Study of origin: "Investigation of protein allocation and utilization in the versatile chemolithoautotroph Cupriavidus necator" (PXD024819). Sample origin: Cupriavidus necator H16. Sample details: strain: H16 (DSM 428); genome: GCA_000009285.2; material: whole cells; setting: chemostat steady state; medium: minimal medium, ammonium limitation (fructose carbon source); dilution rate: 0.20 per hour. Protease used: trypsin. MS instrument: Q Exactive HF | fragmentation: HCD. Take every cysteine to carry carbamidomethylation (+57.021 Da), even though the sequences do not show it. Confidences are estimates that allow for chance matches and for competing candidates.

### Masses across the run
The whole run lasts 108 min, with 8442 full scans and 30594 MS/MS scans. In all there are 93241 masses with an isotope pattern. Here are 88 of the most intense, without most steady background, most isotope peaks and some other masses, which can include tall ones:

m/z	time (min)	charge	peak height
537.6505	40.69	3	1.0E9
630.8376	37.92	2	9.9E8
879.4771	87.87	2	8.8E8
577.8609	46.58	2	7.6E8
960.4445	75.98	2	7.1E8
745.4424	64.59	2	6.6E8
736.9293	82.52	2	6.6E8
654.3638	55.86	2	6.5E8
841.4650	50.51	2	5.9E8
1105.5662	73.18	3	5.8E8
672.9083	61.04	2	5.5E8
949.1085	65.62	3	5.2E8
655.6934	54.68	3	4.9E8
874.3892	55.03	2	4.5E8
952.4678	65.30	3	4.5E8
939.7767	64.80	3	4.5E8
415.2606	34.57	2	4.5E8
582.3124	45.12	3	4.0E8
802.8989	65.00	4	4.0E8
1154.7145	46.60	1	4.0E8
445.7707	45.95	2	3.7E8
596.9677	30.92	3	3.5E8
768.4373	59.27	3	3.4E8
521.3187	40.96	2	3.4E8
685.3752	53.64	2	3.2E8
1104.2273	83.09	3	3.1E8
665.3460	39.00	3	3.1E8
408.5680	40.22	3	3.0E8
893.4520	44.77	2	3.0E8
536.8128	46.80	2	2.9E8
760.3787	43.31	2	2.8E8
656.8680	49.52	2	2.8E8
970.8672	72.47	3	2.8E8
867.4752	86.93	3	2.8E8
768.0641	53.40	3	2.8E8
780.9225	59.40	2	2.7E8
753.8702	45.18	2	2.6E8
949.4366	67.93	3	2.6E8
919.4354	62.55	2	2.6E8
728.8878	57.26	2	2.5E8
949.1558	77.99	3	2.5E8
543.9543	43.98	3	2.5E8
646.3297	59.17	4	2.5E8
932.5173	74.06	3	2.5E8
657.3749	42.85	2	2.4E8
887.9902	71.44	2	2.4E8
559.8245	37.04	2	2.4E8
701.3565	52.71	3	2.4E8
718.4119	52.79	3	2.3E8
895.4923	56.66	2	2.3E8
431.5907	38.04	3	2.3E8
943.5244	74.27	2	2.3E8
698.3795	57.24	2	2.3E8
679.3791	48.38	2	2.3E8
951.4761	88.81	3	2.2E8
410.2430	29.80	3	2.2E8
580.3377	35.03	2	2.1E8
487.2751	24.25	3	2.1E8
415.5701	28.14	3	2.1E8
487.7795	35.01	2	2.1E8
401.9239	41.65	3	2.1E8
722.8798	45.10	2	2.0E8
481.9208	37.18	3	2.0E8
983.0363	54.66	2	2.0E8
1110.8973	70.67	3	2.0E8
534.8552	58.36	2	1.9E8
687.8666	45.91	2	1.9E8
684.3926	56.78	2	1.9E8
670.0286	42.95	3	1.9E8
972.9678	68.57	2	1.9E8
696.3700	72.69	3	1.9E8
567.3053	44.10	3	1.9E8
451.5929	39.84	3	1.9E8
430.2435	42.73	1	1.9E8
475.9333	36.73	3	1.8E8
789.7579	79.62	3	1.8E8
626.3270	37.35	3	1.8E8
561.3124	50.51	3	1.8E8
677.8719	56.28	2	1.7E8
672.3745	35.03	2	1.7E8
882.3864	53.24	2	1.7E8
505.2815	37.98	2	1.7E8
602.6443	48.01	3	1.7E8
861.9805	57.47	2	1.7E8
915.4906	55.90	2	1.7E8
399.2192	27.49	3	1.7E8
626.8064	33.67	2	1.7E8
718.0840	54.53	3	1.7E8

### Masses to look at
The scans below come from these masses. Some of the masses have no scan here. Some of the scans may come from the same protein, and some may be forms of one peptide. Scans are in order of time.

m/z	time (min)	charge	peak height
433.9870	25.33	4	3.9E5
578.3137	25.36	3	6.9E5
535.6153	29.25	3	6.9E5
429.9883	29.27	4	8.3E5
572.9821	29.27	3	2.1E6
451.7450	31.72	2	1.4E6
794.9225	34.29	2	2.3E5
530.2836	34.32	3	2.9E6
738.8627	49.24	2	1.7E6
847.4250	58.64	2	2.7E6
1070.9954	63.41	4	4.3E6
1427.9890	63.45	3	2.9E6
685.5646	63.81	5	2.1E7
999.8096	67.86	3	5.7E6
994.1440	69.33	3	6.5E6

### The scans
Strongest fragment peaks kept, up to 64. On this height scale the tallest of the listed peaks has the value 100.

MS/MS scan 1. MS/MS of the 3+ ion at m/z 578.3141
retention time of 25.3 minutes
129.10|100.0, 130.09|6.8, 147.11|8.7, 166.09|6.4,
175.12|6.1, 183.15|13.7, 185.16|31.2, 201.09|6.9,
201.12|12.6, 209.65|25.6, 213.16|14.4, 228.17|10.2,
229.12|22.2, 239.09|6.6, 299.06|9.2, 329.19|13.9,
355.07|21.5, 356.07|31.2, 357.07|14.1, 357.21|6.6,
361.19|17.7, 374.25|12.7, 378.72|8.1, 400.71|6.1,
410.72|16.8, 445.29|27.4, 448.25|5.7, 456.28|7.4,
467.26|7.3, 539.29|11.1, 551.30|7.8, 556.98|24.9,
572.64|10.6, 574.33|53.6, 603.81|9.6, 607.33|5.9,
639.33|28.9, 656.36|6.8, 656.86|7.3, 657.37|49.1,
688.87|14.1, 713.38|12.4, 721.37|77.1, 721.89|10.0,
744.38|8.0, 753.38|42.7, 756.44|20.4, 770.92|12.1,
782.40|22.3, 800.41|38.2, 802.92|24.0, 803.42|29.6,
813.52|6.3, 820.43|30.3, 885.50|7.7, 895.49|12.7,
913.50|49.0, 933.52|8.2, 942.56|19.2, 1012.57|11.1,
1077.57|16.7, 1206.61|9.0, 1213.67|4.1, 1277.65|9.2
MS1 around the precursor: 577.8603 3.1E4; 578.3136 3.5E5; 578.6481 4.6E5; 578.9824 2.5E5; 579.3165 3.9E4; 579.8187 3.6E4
Peak assignments:
mz,ion
147.11,y1 +K
374.25,y3 +AR
445.29,y4 +A
574.33,y5 +E
721.37,y6 +M[+15.9949]
361.19,y6(2+)
820.43,y7 +V
410.72,y7(2+)
933.52,y8 +L
467.26,y8(2+)
1077.57,y10 +GS
539.29,y10(2+)
1206.61,y11 +E
603.81,y11(2+)
1277.65,y12 +A
639.33,y12(2+)
688.87,y13(2+) +V
753.38,y14(2+) +E
802.92,y15(2+) +V
228.17,b2 +KV
357.21,b3 +E
456.28,b4 +V
656.36,b6 +AE
713.38,b7 +G
800.41,b8 +S
400.71,b8(2+)
913.50,b9 +L
1012.57,b10 +V
129.10,y1-H2O
130.09,y1-NH3
657.37,y6-CH4SO
329.19,y6-CH4SO(2+)
756.44,y7-CH4SO
378.72,y7-CH4SO(2+)
607.33,y12-CH4SO(2+)
656.86,y13-CH4SO(2+)
744.38,y14-H2O(2+)
770.92,y15-CH4SO(2+)
782.40,b8-H2O
895.49,b9-H2O
448.25,b9-H2O(2+)
885.50,a9
556.98,parent-CH4SO(3+)
572.64,parent-NH3(3+)
185.16,int LV-CO
201.09,int AE
201.12,int SL
213.16,int LV
229.12,int VE
803.42,y15(2+) 13C
Best hit: KVEVAEGSLVM[+15.9949]EAARK [99%]
Protein: NADH-quinone oxidoreductase (nuoG, Q0KCS4)

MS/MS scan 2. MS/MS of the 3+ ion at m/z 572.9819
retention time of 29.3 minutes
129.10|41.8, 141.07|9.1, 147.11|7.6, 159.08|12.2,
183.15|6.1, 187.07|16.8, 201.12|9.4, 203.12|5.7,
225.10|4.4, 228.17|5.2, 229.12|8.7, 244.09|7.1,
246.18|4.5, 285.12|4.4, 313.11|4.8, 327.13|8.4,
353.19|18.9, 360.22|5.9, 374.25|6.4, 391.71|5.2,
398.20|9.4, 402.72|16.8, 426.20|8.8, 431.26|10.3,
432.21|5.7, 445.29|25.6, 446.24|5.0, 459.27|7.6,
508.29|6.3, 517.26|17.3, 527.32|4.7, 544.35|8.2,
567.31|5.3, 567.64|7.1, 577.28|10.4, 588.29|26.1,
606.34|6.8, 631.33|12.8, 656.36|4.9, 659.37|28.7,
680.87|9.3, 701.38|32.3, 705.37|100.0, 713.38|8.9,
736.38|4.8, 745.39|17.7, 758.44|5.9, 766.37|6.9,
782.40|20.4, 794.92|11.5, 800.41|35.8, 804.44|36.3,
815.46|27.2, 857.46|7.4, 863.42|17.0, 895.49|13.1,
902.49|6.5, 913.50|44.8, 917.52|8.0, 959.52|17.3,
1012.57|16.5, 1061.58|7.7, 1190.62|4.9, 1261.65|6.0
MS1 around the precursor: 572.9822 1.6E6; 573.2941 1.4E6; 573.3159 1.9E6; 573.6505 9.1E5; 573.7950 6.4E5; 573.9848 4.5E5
Compared with scan 1, the neutral mass is about 16.00 Da lighter. Shared peaks include that scan's b6, b7, b8, b9, b10, y1, y3 and y4. Moved by the same mass, divided by the ion's charge: that scan's y6 to 705.37, y6(2+) to 353.19, y7 to 804.44, y7(2+) to 402.72, y8 to 917.52.
Peak assignments:
mz,ion
147.11,y1 +K
374.25,y3 +AR
445.29,y4 +A
705.37,y6 +ME
353.19,y6(2+)
804.44,y7 +V
402.72,y7(2+)
917.52,y8 +L
459.27,y8(2+)
1061.58,y10 +GS
1190.62,y11 +E
1261.65,y12 +A
631.33,y12(2+)
680.87,y13(2+) +V
745.39,y14(2+) +E
794.92,y15(2+) +V
228.17,b2 +KV
527.32,b5 +EVA
656.36,b6 +E
713.38,b7 +G
800.41,b8 +S
913.50,b9 +L
1012.57,b10 +V
129.10,y1-H2O
736.38,y14-H2O(2+)
782.40,b8-H2O
391.71,b8-H2O(2+)
895.49,b9-H2O
567.31,parent-NH3(3+)
201.12,int SL
229.12,int VE
567.64,parent-NH3(3+) 13C
Best hit: KVEVAEGSLVMEAARK [99%]
Protein: NADH-quinone oxidoreductase (nuoG, Q0KCS4)
Another precursor seems to contribute: ADGSGVDLANVK [z=2] - b2 187.07, b3 244.09, y2 246.18, y3 360.22, y4 431.26, y5 544.35, y6 659.37, y7 758.44, y8 815.46, y9 902.49, y10 959.52

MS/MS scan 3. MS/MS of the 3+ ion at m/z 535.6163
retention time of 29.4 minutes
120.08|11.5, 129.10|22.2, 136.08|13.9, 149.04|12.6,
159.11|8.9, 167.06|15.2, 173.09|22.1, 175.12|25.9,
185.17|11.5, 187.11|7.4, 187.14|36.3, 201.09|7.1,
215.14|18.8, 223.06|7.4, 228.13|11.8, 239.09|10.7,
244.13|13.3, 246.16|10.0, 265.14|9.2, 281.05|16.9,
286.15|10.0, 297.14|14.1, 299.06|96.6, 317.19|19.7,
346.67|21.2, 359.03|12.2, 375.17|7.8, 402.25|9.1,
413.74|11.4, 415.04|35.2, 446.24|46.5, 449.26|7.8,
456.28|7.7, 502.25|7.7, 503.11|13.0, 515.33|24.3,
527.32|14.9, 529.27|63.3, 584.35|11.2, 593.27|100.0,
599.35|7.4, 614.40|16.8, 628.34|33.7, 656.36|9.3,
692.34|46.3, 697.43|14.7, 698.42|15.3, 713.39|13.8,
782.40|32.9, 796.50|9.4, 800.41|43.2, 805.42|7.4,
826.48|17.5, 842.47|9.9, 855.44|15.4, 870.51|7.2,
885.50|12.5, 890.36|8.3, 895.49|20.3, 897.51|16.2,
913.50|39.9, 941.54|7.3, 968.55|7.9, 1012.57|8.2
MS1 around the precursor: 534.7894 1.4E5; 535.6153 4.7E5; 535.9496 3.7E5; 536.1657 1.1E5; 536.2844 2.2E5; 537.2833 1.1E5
Relative to scan 1, this peptide measures about 128.09 Da lighter. The peaks in common include that scan's b4, b6, b7, b8, b9 and b10. Moved by the same mass, divided by the ion's charge: that scan's y3 to 246.16 (y2 here), y4 to 317.19 (y3 here), y5 to 446.24 (y4 here), y6 to 593.27 (y5 here), y6(2+) to 297.14 (y5(2+) here).
Peak assignments:
mz,ion
175.12,y1 +R
246.16,y2 +A
317.19,y3 +A
446.24,y4 +E
593.27,y5 +M[+15.9949]
297.14,y5(2+)
692.34,y6 +V
346.67,y6(2+)
805.42,y7 +L
456.28,b4
527.32,b5 +A
656.36,b6 +E
713.39,b7 +G
800.41,b8 +S
913.50,b9 +L
1012.57,b10 +V
529.27,y5-CH4SO
265.14,y5-CH4SO(2+)
628.34,y6-CH4SO
782.40,b8-H2O
895.49,b9-H2O
Best hit: KVEVAEGSLVM[+15.9949]EAAR [99%]
Protein: NADH-quinone oxidoreductase (nuoG, Q0KCS4)

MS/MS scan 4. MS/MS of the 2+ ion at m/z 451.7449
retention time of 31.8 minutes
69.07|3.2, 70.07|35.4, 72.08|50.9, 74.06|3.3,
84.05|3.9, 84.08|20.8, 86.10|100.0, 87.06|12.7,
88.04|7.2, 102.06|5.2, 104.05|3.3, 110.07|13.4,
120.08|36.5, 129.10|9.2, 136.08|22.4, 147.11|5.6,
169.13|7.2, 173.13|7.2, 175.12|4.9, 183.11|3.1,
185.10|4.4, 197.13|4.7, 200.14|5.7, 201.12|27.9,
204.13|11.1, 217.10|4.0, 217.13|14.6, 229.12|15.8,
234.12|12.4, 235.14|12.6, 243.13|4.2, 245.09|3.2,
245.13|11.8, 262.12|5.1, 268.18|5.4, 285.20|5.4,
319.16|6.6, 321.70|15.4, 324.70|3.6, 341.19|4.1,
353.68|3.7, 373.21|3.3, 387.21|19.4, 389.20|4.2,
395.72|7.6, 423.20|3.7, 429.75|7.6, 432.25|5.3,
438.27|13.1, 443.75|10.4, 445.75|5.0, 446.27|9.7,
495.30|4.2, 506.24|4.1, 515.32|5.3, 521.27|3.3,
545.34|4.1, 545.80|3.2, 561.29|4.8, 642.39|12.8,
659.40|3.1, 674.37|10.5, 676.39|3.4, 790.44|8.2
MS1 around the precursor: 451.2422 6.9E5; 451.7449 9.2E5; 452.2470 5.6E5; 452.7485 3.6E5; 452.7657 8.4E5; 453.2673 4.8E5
Peak assignments:
mz,ion
147.11,y1 +K
204.13,y2 +G
319.16,y3 +D
432.25,y4 +I
561.29,y5 +E
674.37,y6 +L
229.12,b2 +VE
129.10,y1-H2O
201.12,a2
72.08,imm. V
84.05,imm. E-H2O
84.08,imm. K-NH3
86.10,imm. L/I
88.04,imm. D
102.06,imm. E
Best hit: VELEIDGK [99%]
Protein: NADH-quinone oxidoreductase (nuoG, Q0KCS4)

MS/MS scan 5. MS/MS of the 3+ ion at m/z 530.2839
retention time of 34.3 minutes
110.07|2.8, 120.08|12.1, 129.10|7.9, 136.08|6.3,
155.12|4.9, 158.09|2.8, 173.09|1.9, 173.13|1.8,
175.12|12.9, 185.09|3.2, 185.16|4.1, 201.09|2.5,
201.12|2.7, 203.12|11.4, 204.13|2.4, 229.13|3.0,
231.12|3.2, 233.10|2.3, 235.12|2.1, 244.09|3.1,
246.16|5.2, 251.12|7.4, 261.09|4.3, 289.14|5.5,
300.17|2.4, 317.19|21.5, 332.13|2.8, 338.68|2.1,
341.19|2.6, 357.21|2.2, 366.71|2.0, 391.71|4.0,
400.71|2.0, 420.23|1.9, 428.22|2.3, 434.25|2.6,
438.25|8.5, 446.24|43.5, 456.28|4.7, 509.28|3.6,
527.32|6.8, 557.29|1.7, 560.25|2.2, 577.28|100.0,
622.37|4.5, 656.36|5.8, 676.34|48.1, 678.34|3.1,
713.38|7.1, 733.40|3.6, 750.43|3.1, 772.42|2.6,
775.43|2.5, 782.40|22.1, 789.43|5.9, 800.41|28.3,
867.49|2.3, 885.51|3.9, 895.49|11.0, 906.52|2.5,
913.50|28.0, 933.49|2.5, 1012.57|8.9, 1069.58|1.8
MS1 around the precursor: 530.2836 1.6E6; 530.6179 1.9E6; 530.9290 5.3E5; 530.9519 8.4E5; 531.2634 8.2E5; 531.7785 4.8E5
Compared with scan 3, this peptide measures about 16.00 Da lighter. The peaks in common include scan 3's b7, b8, b9, b10, y1, y2, y3 and y4. Moved by the same mass, divided by the ion's charge: that scan's y5 to 577.28, y5(2+) to 289.14, y6 to 676.34, y6(2+) to 338.68, y7 to 789.43.
Peak assignments:
mz,ion
175.12,y1 +R
246.16,y2 +A
317.19,y3 +A
446.24,y4 +E
577.28,y5 +M
289.14,y5(2+)
676.34,y6 +V
338.68,y6(2+)
789.43,y7 +L
933.49,y9 +GS
357.21,b3 +KVE
456.28,b4 +V
527.32,b5 +A
656.36,b6 +E
713.38,b7 +G
800.41,b8 +S
400.71,b8(2+)
913.50,b9 +L
1012.57,b10 +V
158.09,y1-NH3
229.13,y2-NH3
300.17,y3-NH3
428.22,y4-H2O
560.25,y5-NH3
782.40,b8-H2O
391.71,b8-H2O(2+)
895.49,b9-H2O
772.42,a8
885.51,a9
173.09,int AE-CO
173.13,int SL-CO
201.09,int AE
201.12,int SL
231.12,int VM
233.10,int ME-CO
261.09,int ME
332.13,int MEA
Best hit: KVEVAEGSLVMEAAR [99%]
Protein: NADH-quinone oxidoreductase (nuoG, Q0KCS4)
Another precursor seems to contribute: FMNEYGVQLAPHGK [z=3] - y2 204.13, y3 341.19, y4 438.25, y5 509.28, y6 622.37, y7 750.43, y9 906.52, y10 1069.58

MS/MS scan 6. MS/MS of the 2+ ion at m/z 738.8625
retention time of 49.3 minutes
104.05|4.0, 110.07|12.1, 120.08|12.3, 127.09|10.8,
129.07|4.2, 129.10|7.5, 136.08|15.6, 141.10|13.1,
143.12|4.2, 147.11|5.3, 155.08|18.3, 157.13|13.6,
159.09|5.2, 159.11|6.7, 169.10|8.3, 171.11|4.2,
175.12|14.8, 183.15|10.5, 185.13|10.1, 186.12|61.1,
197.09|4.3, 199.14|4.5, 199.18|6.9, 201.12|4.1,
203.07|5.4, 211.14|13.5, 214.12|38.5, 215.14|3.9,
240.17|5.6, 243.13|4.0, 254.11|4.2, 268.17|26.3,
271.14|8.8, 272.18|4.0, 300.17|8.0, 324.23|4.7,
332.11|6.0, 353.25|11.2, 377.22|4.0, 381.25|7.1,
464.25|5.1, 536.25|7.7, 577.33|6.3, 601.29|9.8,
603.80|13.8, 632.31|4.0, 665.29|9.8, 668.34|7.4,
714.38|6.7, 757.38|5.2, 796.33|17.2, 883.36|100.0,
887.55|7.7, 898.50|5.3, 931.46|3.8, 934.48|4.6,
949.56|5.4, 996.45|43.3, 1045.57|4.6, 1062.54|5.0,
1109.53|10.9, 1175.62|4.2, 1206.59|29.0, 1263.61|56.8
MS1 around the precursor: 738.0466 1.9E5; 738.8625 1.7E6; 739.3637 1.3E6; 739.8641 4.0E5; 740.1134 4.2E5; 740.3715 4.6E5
Peak assignments:
mz,ion
175.12,y1 +R
536.25,y4 +EMT
665.29,y5 +E
796.33,y6 +M
883.36,y7 +S
996.45,y8 +I
1109.53,y9 +L
1206.59,y10 +P
603.80,y10(2+)
1263.61,y11 +G
632.31,y11(2+)
214.12,b2 +NV
271.14,b3 +G
197.09,b2-NH3
254.11,b3-NH3
464.25,b5-NH3
577.33,b6-NH3
186.12,a2
127.09,int GP-CO
155.08,int GP
183.15,int PL-CO
201.12,int IS
211.14,int PL
268.17,int GPL
324.23,int PLI
381.25,int GPLI
104.05,imm. M
Best hit: NVGPLISMEEMTR [99%]
Protein: NADH-quinone oxidoreductase (nuoG, Q0KCS4)

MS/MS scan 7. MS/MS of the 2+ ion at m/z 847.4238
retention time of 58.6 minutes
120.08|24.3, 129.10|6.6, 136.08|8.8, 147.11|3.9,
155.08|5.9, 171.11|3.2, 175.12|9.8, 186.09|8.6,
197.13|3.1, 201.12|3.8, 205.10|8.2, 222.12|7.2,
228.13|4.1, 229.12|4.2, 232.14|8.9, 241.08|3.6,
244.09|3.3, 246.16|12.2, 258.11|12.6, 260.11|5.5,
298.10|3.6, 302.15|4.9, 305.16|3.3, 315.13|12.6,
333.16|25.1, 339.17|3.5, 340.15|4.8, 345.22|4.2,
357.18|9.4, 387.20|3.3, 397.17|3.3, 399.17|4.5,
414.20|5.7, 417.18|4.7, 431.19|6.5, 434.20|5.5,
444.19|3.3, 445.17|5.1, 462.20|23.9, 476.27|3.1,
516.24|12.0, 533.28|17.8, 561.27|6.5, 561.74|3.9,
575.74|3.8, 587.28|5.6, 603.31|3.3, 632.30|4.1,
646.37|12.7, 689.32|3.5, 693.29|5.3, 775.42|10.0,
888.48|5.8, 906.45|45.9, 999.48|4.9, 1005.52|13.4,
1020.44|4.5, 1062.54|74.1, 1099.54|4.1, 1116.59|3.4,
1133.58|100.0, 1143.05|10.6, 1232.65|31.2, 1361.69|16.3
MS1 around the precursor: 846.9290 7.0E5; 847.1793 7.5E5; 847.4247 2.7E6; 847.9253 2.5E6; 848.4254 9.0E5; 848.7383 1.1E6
Peak assignments:
mz,ion
175.12,y1 +R
232.14,y2 +G
345.22,y3 +L
476.27,y4 +M
533.28,y5 +G
646.37,y6 +L
906.45,y8 +ME
1005.52,y9 +V
1062.54,y10 +G
1133.58,y11 +A
1232.65,y12 +V
1361.69,y13 +E
205.10,b2 +FG
333.16,b3 +Q
462.20,b4 +E
561.27,b5 +V
632.30,b6 +A
689.32,b7 +G
444.19,b4-H2O
445.17,b4-NH3
305.16,a3
434.20,a4
171.11,int VA
186.09,int GQ
201.12,int EV-CO
228.13,int VAG
229.12,int EV
258.11,int QE
315.13,int GQE
339.17,int QEV-H2O
357.18,int QEV
414.20,int GQEV
417.18,int GVME
431.19,int MELG
120.08,imm. F
Best hit: FGQEVAGVMELGMLGR [99%]
Protein: NADH-quinone oxidoreductase (nuoG, Q0KCS4)

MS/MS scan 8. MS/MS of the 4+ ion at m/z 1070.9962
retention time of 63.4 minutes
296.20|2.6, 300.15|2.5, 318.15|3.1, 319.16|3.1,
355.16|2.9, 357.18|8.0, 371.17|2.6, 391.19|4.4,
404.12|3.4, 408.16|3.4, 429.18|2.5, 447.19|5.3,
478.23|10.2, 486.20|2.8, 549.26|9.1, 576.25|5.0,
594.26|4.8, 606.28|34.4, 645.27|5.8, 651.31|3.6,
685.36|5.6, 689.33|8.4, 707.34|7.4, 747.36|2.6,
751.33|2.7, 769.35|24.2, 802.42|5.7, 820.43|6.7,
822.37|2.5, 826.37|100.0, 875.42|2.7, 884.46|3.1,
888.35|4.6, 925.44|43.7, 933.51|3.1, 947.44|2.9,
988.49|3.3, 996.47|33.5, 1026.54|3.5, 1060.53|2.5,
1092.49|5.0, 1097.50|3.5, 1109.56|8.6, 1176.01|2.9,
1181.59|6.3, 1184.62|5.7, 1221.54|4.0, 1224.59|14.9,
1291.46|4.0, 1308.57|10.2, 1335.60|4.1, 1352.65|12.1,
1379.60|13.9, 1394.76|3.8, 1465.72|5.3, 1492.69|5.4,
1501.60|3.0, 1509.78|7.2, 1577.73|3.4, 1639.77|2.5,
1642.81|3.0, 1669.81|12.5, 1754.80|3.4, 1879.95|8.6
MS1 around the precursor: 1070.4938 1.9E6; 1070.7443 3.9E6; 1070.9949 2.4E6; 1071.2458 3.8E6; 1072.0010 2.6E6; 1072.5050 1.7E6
Peak assignments:
mz,ion
391.19,y3 +ESR
478.23,y4 +S
549.26,y5 +A
606.28,y6 +G
769.35,y7 +Y
826.37,y8 +G
925.44,y9 +V
996.47,y10 +A
1109.56,y11 +L
1224.59,y12 +D
1352.65,y13 +Q
1465.72,y14 +L
318.15,b3 +SVM
447.19,b4 +E
594.26,b5 +F
707.34,b6 +L
820.43,b7 +L
933.51,b8 +I
1184.62,b10 +NH
1394.76,b12 +PL
1509.78,b13 +D
1669.81,b14 +C
1879.95,b16 +PI
429.18,b4-H2O
576.25,b5-H2O
689.33,b6-H2O
802.42,b7-H2O
875.42,b15-NH3(2+)
300.15,int DLA
357.18,int LQD
371.17,int CPI
404.12,int CDQ
408.16,int MEF
486.20,int PLDC
Best hit: SVMEFLLINHPLDCPICDQGGECQLQDLAVGYGASESR isolated at M+2 [98%]
Protein: NADH-quinone oxidoreductase (nuoG, Q0KCS4)

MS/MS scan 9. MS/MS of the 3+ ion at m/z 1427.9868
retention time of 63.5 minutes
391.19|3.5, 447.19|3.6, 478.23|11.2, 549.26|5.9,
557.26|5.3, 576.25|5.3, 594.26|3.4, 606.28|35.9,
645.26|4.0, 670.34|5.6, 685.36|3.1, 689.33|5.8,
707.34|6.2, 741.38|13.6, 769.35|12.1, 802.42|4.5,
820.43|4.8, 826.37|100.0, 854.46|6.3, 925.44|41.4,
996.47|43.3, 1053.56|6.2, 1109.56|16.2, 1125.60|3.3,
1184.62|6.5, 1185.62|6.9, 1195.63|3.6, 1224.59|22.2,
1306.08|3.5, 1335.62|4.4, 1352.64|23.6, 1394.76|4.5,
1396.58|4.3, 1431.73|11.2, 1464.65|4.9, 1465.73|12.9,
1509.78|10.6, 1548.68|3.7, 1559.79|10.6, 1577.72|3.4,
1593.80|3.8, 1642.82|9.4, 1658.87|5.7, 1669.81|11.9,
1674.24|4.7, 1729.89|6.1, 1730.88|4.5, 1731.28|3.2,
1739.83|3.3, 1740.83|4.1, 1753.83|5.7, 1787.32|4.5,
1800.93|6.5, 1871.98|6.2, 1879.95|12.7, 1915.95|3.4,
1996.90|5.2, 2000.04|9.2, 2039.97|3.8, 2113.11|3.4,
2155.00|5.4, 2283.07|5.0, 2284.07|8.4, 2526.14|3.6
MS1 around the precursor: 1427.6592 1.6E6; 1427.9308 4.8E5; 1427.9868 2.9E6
Peak assignments:
mz,ion
391.19,y3 +ESR
478.23,y4 +S
549.26,y5 +A
606.28,y6 +G
769.35,y7 +Y
826.37,y8 +G
925.44,y9 +V
996.47,y10 +A
1109.56,y11 +L
1224.59,y12 +D
1352.64,y13 +Q
1465.73,y14 +L
1753.83,y16 +CQ
1996.90,y19 +GGE
1306.08,y24(2+)
1548.68,y28(2+)
1674.24,y30(2+) +NH
1787.32,y32(2+) +LI
447.19,b4
594.26,b5 +F
707.34,b6 +L
820.43,b7 +L
1184.62,b10 +INH
1394.76,b12 +PL
1509.78,b13 +D
1669.81,b14 +C
1879.95,b16 +PI
2039.97,b17 +C
2155.00,b18 +D
1464.65,b25(2+)
1335.62,y13-NH3
576.25,b5-H2O
689.33,b6-H2O
802.42,b7-H2O
1185.62,b10 13C
Best hit: SVMEFLLINHPLDCPICDQ[+0.9840]GGECQLQDLAVGYGASESR isolated at M+2 [85%] or none of these [15%]
Protein: NADH-quinone oxidoreductase (nuoG, Q0KCS4)

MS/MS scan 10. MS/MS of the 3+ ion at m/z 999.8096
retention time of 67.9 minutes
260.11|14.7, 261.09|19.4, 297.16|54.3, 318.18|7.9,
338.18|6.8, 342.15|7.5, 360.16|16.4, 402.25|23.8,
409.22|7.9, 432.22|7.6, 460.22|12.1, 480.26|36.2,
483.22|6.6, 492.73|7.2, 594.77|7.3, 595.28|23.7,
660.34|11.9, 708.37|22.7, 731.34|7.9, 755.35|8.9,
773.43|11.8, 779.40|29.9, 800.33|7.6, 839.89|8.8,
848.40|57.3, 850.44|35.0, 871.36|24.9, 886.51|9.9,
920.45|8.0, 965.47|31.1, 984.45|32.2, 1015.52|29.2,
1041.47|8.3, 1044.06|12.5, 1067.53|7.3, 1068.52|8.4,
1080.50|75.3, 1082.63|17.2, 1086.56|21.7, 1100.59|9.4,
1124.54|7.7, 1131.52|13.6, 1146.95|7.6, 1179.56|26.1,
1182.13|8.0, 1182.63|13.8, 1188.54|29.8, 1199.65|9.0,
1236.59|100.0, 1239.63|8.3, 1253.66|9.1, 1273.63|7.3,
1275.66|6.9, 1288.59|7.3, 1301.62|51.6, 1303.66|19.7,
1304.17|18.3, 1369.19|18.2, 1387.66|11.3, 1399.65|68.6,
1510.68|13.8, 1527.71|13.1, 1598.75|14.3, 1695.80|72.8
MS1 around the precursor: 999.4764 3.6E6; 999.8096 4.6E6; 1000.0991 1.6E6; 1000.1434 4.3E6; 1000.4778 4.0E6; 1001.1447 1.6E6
Peak assignments:
mz,ion
338.18,y2 +YR
409.22,y3 +A
480.26,y4 +A
595.28,y5 +D
708.37,y6 +L
779.40,y7 +A
850.44,y8 +A
965.47,y9 +D
1080.50,y10 +D
1179.56,y11 +V
1236.59,y12 +G
1399.65,y13 +Y
1527.71,y14 +Q
1598.75,y15 +A
1695.80,y16 +P
848.40,y16(2+)
800.33,b6
871.36,b7 +A
984.45,b8 +L
492.73,b8(2+)
1131.52,b9 +F
1188.54,b10 +G
594.77,b10(2+)
1301.62,b11 +L
1510.68,y14-NH3
755.35,y14-H2O(2+)
839.89,y16-NH3(2+)
920.45,b8-CH4SO
1067.53,b9-CH4SO
1124.54,b10-CH4SO
1273.63,a11
297.16,int PAQ
318.18,int LFG
460.22,int PAQY
Best hit: M[+15.9949]KDDFFALFGLPAQYGVDDAALDAAYR isolated at M+1 [99%]
Protein: Co-chaperone protein HscB homolog (hscB, Q0KCG8)

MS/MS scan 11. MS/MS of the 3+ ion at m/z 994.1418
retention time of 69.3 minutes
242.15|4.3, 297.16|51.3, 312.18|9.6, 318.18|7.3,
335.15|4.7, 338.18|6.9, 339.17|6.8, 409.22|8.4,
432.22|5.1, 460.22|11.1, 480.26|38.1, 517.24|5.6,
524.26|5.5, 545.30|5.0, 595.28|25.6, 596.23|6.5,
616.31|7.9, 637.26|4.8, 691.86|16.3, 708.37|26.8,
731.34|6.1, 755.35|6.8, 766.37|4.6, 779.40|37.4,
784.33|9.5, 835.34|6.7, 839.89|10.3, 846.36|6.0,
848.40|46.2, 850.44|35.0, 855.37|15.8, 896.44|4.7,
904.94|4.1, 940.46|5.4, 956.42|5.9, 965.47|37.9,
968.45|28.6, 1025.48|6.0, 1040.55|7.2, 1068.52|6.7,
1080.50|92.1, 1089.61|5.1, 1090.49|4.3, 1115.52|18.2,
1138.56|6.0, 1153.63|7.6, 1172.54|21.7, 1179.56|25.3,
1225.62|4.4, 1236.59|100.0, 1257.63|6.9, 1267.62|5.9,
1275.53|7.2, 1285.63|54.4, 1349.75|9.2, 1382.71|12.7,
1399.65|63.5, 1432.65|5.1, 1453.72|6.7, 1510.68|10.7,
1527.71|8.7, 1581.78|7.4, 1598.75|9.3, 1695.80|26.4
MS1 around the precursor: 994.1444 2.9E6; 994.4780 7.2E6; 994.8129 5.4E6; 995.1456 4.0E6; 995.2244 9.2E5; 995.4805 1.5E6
Peak assignments:
mz,ion
338.18,y2 +YR
409.22,y3 +A
480.26,y4 +A
595.28,y5 +D
708.37,y6 +L
779.40,y7 +A
850.44,y8 +A
965.47,y9 +D
1080.50,y10 +D
1179.56,y11 +V
1236.59,y12 +G
1399.65,y13 +Y
1527.71,y14 +Q
1598.75,y15 +A
1695.80,y16 +P
848.40,y16(2+)
904.94,y17(2+) +L
637.26,b5
784.33,b6 +F
855.37,b7 +A
968.45,b8 +L
1115.52,b9 +F
1172.54,b10 +G
1285.63,b11 +L
1453.72,b13 +PA
1581.78,b14 +Q
1510.68,y14-NH3
755.35,y14-H2O(2+)
839.89,y16-NH3(2+)
1267.62,b11-H2O
940.46,a8
1257.63,a11
297.16,int PAQ
318.18,int LFG
460.22,int PAQY
517.24,int PAQYG
616.31,int PAQYGV
Best hit: MKDDFFALFGLPAQYGVDDAALDAAYR [99%]
Protein: Co-chaperone protein HscB homolog (hscB, Q0KCG8)

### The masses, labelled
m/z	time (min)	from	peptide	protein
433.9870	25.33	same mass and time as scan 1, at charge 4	KVEVAEGSLVM[+15.9949]EAARK	nuoG
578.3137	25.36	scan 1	KVEVAEGSLVM[+15.9949]EAARK	nuoG
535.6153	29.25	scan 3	KVEVAEGSLVM[+15.9949]EAAR	nuoG
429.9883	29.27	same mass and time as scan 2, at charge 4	KVEVAEGSLVMEAARK	nuoG
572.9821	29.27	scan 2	KVEVAEGSLVMEAARK	nuoG
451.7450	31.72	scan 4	VELEIDGK	nuoG
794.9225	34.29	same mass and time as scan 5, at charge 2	KVEVAEGSLVMEAAR	nuoG
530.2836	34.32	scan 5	KVEVAEGSLVMEAAR	nuoG
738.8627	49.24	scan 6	NVGPLISMEEMTR	nuoG
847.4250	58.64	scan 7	FGQEVAGVMELGMLGR	nuoG
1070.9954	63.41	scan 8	SVMEFLLINHPLDCPICDQGGECQLQDLAVGYGASESR isolated at M+2	nuoG
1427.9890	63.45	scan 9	SVMEFLLINHPLDCPICDQ[+0.9840]GGECQLQDLAVGYGASESR isolated at M+2	nuoG
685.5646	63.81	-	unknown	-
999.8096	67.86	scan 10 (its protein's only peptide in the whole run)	M[+15.9949]KDDFFALFGLPAQYGVDDAALDAAYR isolated at M+1	hscB (rests on one peptide)
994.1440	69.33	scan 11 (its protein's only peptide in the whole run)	MKDDFFALFGLPAQYGVDDAALDAAYR	hscB (rests on one peptide)

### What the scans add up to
- Scans 1, 2, 3, 4, 5, 6, 7, 8 and 9: 6 peptides of NADH-quinone oxidoreductase (nuoG, Q0KCS4). These scans cover residues 2-25, 85-122, 134-146 and 156-171 of its 788 residues.